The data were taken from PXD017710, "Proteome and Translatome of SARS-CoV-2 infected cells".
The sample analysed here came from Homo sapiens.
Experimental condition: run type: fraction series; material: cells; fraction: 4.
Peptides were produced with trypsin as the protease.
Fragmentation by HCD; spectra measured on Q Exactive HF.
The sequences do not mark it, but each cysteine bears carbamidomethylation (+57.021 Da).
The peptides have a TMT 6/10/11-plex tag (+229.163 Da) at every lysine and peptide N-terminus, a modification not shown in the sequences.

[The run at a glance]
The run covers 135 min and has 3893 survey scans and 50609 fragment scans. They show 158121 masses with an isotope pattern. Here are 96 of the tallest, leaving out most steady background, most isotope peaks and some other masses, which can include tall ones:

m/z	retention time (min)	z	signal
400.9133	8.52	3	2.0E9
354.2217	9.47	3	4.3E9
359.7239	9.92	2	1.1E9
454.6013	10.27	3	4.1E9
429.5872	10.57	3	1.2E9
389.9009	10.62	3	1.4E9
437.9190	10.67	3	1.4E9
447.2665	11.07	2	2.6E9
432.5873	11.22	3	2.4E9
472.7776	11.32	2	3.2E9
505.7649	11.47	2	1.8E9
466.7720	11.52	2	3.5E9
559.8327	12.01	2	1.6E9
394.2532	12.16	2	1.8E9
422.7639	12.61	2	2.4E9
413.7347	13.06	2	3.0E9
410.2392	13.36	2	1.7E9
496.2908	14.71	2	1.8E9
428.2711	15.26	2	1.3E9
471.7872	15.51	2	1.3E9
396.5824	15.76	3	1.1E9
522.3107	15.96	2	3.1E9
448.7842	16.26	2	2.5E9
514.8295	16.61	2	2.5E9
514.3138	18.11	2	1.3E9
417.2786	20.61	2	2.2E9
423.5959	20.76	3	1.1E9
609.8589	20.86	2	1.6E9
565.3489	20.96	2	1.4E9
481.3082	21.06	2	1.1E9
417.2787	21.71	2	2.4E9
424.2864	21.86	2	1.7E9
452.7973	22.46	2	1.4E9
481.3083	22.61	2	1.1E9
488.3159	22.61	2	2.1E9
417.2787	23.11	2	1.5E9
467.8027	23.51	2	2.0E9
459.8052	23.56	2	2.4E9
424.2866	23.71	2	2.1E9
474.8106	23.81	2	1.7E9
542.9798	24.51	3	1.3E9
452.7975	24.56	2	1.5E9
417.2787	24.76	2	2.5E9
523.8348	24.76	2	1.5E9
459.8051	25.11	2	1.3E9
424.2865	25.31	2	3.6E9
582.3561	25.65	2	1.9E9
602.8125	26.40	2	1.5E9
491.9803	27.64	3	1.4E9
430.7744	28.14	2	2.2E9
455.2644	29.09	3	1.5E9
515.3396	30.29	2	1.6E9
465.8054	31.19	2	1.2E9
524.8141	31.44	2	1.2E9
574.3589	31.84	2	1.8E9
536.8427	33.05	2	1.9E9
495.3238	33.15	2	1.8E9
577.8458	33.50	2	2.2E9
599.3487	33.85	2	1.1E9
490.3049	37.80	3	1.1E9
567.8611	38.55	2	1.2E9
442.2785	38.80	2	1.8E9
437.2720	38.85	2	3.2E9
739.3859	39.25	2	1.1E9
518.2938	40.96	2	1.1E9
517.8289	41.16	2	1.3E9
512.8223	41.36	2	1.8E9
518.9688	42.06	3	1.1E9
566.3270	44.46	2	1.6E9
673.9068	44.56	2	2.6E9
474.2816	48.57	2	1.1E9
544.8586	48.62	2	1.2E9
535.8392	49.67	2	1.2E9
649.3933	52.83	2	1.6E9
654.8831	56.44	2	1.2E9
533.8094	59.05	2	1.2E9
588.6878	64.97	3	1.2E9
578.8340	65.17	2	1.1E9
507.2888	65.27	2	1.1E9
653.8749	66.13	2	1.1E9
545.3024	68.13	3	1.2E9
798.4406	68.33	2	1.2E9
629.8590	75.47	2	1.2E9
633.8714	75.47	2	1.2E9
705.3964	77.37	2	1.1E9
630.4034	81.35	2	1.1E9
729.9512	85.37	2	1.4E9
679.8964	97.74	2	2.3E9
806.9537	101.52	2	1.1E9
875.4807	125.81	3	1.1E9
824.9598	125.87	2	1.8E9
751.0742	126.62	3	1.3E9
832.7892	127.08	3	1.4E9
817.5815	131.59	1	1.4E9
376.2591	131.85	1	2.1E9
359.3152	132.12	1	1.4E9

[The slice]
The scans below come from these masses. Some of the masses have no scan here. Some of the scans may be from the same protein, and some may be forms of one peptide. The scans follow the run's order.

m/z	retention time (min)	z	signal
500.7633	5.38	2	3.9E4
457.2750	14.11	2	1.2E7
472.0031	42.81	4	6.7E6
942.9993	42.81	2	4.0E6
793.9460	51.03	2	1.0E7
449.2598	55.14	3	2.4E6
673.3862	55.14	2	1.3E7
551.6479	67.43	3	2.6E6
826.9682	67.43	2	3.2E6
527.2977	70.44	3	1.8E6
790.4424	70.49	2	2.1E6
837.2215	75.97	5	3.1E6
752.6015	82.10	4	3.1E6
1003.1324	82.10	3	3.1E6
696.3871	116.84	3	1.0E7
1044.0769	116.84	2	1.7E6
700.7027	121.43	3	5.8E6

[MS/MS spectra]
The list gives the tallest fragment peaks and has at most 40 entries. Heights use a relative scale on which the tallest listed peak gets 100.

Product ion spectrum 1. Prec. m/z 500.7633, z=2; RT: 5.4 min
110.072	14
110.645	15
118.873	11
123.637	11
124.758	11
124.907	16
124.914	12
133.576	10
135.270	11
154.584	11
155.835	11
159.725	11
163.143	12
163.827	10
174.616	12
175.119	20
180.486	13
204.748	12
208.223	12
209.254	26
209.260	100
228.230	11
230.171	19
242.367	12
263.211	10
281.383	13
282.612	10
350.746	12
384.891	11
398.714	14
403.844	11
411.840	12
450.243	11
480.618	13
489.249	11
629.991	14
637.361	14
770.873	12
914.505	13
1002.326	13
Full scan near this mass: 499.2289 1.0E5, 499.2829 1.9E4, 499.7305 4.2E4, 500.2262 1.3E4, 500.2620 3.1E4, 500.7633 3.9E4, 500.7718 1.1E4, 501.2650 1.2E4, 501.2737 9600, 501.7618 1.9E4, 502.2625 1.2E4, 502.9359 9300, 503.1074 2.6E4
Fragment ions: nothing assigned
Proposed peptides: no confident match

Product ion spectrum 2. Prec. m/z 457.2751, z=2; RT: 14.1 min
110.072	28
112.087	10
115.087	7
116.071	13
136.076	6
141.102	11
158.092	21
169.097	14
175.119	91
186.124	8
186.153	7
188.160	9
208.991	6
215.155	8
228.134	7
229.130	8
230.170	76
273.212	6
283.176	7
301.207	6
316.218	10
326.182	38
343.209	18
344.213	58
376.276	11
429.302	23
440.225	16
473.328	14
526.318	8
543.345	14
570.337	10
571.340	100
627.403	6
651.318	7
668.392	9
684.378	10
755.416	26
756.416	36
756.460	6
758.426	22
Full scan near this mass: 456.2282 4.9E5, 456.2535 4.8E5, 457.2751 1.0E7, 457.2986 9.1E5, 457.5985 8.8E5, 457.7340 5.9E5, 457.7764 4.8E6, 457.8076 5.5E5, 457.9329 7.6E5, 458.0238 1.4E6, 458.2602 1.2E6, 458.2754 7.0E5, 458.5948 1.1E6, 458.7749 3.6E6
Fragment ions: 112.087 (Imm-R-NH3) | 141.102 (internal PA-CO) | 158.092 (y1-NH3) | 169.097 (internal PA) | 175.119 (y1) | 228.134 (internal NL) | 229.130 (y2-NH3) | 230.170 (intact tag) | 316.218 (a2) | 326.182 (y3-NH3) | 343.209 (y3) | 344.213 (b2) | 543.345 (a4) | 570.337 (y5) | 571.340 (b4) | 668.392 (b5)
Proposed peptides: {"GGNLPAR": "more likely than not, 70%", "anything else": "less likely, 30%"}

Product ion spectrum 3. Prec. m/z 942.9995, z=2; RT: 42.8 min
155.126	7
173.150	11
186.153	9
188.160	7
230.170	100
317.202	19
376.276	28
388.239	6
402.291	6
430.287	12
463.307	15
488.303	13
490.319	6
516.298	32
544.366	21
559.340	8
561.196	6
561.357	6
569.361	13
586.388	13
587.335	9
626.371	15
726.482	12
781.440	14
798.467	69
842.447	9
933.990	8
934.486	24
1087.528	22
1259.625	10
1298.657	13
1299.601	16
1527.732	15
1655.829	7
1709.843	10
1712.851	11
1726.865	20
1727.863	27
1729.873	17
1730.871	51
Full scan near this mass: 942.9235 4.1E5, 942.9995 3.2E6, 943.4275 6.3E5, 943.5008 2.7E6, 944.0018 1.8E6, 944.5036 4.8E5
Fragment ions: 230.170 (intact tag) | 317.202 (b1) | 376.276 (y1) | 402.291 (a2) | 430.287 (b2) | 463.307 (y2) | 569.361 (b3-NH3) | 586.388 (b3) | 626.371 (y3) | 781.440 (b5-NH3) | 798.467 (b5) | 842.447 (y5) | 933.990 (p-H2O^2) | 934.486 (p-NH3^2) | 1087.528 (y7) | 1259.625 (b9) | 1299.601 (y9)
Proposed peptides: {"SIRPDNMSEYSK": "almost certain, 99%"}

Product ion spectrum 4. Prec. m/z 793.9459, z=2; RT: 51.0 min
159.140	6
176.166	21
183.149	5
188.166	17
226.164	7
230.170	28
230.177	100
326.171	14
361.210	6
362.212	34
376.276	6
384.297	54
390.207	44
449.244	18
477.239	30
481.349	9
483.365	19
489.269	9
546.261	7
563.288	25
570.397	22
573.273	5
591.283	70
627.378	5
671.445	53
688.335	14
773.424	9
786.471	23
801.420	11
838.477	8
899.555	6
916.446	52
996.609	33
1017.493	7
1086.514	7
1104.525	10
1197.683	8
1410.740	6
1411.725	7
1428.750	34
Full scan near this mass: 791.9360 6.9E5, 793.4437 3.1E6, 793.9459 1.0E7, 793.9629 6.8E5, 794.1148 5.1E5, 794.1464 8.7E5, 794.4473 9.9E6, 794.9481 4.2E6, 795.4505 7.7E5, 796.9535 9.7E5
Fragment ions: 230.170 (intact tag) | 361.210 (b1) | 376.276 (y1) | 489.269 (b2) | 627.378 (y3)
Proposed peptides: {"MQILEDHNK as its M+1 isotope": "less likely, 30%", "anything else": "more likely than not, 70%"}

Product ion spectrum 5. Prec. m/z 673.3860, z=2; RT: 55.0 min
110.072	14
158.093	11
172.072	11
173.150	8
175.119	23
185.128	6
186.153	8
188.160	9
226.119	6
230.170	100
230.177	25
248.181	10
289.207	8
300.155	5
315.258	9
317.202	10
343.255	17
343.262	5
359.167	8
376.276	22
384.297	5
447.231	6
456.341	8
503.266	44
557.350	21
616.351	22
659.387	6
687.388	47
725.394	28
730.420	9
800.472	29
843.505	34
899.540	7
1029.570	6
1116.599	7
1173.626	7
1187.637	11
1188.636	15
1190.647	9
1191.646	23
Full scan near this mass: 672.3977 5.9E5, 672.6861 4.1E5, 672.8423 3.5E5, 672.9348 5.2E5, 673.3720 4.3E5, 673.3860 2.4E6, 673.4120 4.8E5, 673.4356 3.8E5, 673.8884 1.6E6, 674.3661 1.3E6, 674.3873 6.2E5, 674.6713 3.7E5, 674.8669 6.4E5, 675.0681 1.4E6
Fragment ions: 158.093 (y1-NH3) | 175.119 (y1) | 185.128 (internal IA) | 230.170 (intact tag) | 289.207 (a1) | 300.155 (internal ADI) | 317.202 (b1) | 359.167 (y4-NH3) | 447.231 (y5) | 503.266 (b3) | 616.351 (b4) | 659.387 (y7) | 687.388 (b5) | 730.420 (y8) | 800.472 (b6) | 843.505 (y9) | 899.540 (b7) | 1029.570 (y11)
Proposed peptides: {"SADIALVAGGSR": "almost certain, 99%"}

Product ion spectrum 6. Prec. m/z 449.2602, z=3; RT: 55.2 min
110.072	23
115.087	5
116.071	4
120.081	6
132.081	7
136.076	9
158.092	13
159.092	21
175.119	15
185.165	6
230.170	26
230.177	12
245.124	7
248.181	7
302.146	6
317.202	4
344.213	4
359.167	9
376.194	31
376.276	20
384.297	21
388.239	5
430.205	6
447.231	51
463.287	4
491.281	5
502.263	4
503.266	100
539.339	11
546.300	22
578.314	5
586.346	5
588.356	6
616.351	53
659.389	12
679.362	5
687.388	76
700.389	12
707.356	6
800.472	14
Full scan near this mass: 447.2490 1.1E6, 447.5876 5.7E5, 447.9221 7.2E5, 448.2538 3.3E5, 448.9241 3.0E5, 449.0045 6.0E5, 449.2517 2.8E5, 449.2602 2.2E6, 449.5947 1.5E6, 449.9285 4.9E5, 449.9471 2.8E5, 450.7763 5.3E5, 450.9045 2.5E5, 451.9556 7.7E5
Same neutral mass as scan 5, in a different charge state and at about the same time. The peaks in common include that scan's b1, b3, b4, b5, b6, y1, y5 and y7.
Fragment ions: 158.092 (y1-NH3) | 175.119 (y1) | 230.170 (intact tag) | 245.124 (y2-NH3) | 302.146 (y3-NH3) | 317.202 (b1) | 359.167 (y4-NH3) | 376.194 (y4) | 388.239 (b2) | 430.205 (y5-NH3) | 447.231 (y5) | 503.266 (b3) | 546.300 (y6) | 588.356 (a4) | 616.351 (b4) | 659.389 (y7) | 687.388 (b5) | 800.472 (b6)
Proposed peptides: {"SADIALVAGGSR": "almost certain, 99%"}

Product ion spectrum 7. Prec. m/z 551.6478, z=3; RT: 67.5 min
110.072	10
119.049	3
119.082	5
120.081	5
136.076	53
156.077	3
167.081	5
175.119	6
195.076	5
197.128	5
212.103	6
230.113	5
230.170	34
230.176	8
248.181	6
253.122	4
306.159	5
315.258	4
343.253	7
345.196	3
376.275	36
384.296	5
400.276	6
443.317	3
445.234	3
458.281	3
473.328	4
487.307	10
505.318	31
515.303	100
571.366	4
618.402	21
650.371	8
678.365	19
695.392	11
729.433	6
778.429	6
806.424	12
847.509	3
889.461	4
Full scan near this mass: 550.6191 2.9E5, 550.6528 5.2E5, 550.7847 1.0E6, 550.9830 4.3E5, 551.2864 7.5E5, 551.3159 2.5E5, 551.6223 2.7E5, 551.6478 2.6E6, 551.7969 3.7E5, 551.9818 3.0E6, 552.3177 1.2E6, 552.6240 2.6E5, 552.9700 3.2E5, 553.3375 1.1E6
Fragment ions: 136.076 (Imm-Y) | 212.103 (internal QT-H2O) | 230.113 (internal QT) | 230.170 (intact tag) | 315.258 (a1) | 343.253 (b1) | 376.275 (y1) | 400.276 (b2) | 487.307 (a3) | 505.318 (y2) | 515.303 (b3) | 618.402 (y3) | 650.371 (a4) | 678.365 (b4) | 729.433 (y4-NH3) | 778.429 (a5) | 806.424 (b5) | 847.509 (y5) | 889.461 (b6-H2O)
Proposed peptides: {"LGDYQTQLEK": "almost certain, 99%"}

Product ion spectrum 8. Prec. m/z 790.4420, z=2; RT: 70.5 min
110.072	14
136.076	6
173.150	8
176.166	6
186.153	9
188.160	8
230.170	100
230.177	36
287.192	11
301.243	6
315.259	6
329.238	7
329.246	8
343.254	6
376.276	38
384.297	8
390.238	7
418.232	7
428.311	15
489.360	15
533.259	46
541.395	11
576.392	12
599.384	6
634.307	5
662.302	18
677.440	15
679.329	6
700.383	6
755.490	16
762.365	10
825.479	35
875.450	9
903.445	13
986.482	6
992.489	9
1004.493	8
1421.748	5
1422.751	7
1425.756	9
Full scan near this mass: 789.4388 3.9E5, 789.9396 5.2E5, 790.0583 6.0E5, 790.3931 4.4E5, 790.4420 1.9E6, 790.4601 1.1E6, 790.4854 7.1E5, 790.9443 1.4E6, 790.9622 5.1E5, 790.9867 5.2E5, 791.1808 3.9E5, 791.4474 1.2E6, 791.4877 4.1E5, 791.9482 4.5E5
Fragment ions: 230.170 (intact tag) | 287.192 (b1) | 376.276 (y1) | 390.238 (a2) | 418.232 (b2) | 489.360 (y2) | 533.259 (b3) | 576.392 (y3) | 634.307 (a4) | 662.302 (b4) | 677.440 (y4) | 875.450 (a6) | 903.445 (b6) | 986.482 (b7-H2O) | 1004.493 (b7)
Proposed peptides: {"GMDEQLTSLK": "almost certain, 99%"}

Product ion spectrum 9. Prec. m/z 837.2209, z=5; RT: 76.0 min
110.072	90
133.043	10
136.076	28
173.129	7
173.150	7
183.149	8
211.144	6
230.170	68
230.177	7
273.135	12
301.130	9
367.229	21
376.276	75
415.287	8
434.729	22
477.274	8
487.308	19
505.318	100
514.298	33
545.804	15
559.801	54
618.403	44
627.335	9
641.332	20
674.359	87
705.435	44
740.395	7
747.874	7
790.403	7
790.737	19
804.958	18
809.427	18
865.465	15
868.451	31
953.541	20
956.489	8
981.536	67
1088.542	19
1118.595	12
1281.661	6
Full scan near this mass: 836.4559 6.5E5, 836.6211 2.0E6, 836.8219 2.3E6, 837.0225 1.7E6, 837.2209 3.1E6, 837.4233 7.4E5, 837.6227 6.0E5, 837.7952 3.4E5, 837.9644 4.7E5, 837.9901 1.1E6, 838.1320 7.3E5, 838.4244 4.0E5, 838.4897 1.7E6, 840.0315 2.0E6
Fragment ions: 110.072 (Imm-H) | 133.043 (Imm-C(cam)) | 136.076 (Imm-Y) | 183.149 (internal PL-CO) | 211.144 (internal PL) | 230.170 (intact tag) | 273.135 (internal HY-CO) | 301.130 (internal HY) | 367.229 (b1) | 376.276 (y1) | 415.287 (internal GK) | 434.729 (b6^2) | 487.308 (y2-H2O) | 505.318 (y2) | 514.298 (b2) | 559.801 (b8^2) | 618.403 (y3) | 641.332 (b9^2) | 705.435 (y4) | 740.395 (b4) | 790.403 (b18^3) | 790.737 (b18^3+i) | 865.465 (y5) | 868.451 (b6) | 953.541 (a7) | 981.536 (b7) | 1118.595 (b8) | 1281.661 (b9)
Proposed peptides: {"HFPEAGIHYPDSTTGDGKPLATDYN[Deamidated]GNCSLEK as its M+2 isotope": "less likely, 35%", "HFPEAGIHYPDSTTGDGKPLATDYNGNCSLEK as its M+3 isotope": "less likely, 35%", "HFPEAGIHYPDSTTGDGKPLATDYNGN[Deamidated]CSLEK as its M+2 isotope": "less likely, 15%"}

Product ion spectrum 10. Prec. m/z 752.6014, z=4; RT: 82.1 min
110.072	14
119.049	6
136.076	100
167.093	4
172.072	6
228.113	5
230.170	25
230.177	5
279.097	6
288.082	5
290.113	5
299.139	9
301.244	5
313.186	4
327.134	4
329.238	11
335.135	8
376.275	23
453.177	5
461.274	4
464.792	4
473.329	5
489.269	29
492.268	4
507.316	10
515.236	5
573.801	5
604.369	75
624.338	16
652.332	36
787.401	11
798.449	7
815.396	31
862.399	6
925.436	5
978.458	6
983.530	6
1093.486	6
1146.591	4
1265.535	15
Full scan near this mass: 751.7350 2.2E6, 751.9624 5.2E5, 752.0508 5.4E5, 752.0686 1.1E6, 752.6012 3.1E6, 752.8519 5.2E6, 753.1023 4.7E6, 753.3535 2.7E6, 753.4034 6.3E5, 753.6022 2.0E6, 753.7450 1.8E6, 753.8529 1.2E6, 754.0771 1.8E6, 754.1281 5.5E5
Fragment ions: 110.072 (Imm-H) | 136.076 (Imm-Y) | 172.072 (internal GN) | 230.170 (intact tag) | 279.097 (internal YD) | 288.082 (internal DGD) | 299.139 (internal YY-CO) | 301.244 (a1) | 327.134 (internal YY) | 329.238 (b1) | 335.135 (internal GNY) | 376.275 (y1) | 461.274 (a2) | 489.269 (b2) | 492.268 (y7^2) | 507.316 (y2) | 573.801 (y8^2) | 604.369 (y3) | 624.338 (a3) | 652.332 (b3) | 787.401 (a4) | 798.449 (y5) | 815.396 (b4) | 978.458 (b5) | 983.530 (y7) | 1093.486 (b6) | 1146.591 (y8) | 1265.535 (b8)
Proposed peptides: {"VCYYYDGDVGNYYYGQGHPMK": "almost certain, 99%"}

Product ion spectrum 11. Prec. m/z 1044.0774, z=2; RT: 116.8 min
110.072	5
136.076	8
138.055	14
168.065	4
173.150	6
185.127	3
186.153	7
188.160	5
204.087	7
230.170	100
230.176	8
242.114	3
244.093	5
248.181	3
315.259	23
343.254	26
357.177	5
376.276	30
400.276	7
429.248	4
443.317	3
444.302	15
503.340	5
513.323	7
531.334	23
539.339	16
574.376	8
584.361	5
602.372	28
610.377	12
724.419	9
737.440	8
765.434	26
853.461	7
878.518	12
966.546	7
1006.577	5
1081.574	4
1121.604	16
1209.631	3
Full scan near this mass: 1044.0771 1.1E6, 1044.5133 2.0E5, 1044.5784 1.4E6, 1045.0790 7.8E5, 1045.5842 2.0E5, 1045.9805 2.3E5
Fragment ions: 136.076 (Imm-Y) | 230.170 (intact tag) | 244.093 (internal QD) | 315.259 (a1) | 343.254 (b1) | 357.177 (internal LQD) | 376.276 (y1) | 444.302 (b2) | 503.340 (a3) | 513.323 (b3-H2O) | 531.334 (b3) | 539.339 (y2) | 574.376 (a4) | 584.361 (b4-H2O) | 602.372 (b4) | 610.377 (y3) | 724.419 (y4) | 737.440 (a5) | 765.434 (b5) | 853.461 (y5) | 878.518 (b6) | 966.546 (y6) | 1006.577 (b7) | 1081.574 (y7) | 1121.604 (b8) | 1209.631 (y8)
Proposed peptides: {"ITSAYLQDIENAYK": "almost certain, 99%"}

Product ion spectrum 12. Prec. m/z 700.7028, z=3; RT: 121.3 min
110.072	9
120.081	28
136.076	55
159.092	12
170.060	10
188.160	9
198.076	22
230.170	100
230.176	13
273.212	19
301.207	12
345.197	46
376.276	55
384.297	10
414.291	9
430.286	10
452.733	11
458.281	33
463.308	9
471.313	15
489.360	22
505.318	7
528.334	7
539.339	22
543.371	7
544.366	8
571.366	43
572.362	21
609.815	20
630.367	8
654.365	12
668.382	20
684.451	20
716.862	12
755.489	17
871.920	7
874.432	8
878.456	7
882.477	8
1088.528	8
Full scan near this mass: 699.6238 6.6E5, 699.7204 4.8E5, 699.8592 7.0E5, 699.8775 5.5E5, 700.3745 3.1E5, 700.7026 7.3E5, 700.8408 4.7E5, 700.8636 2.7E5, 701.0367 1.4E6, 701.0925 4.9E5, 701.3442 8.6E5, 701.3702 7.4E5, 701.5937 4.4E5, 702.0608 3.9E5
Fragment ions: nothing assigned
Proposed peptides: unassigned

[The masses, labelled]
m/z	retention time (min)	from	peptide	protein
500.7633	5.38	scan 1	not assigned	-
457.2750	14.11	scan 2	GGNLPAR (uncertain)	HSPG2, if the peptide is right
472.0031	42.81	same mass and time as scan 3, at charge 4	SIRPDNMSEYSK	HDAC1 (or a close relative)
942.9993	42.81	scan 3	SIRPDNMSEYSK	HDAC1 (or a close relative)
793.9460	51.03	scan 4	MQILEDHNK as its M+1 isotope (only a guess)	UTRN (or a close relative), if the peptide is right
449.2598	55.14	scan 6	SADIALVAGGSR	MRPL2
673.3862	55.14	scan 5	SADIALVAGGSR	MRPL2
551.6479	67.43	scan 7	LGDYQTQLEK	UTRN
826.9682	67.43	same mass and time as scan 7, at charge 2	LGDYQTQLEK	UTRN
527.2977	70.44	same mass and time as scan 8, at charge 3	GMDEQLTSLK	UTRN
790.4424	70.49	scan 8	GMDEQLTSLK	UTRN
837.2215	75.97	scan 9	HFPEAGIHYPDSTTGDGKPLATDYN[Deamidated]GNCSLEK as its M+2 isotope (uncertain)	NDUFA10
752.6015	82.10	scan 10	VCYYYDGDVGNYYYGQGHPMK	HDAC1
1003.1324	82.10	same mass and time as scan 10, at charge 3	VCYYYDGDVGNYYYGQGHPMK	HDAC1
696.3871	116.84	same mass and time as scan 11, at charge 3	ITSAYLQDIENAYK	NDUFA10
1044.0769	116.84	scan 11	ITSAYLQDIENAYK	NDUFA10
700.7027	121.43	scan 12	not assigned	-

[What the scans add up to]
- Scans 3 and 10: 2 peptides of Histone deacetylase 1 (HDAC1, Q13547). These scans cover residues 11-31 and 78-89 of its 482 residues. 1 of the peptides could also come from a close relative.
- Scans 7 and 8: 2 peptides of Utrophin (UTRN, P46939). These scans cover residues 1099-1108 and 1513-1522 of its 3433 residues. Scan 4 may belong here too.
- Scans 9 and 11: 2 peptides of NADH dehydrogenase [ubiquinone] 1 alpha subcomplex subunit 10, mitochondrial (NDUFA10, O95299). These scans cover residues 85-116 and 229-242 of its 355 residues.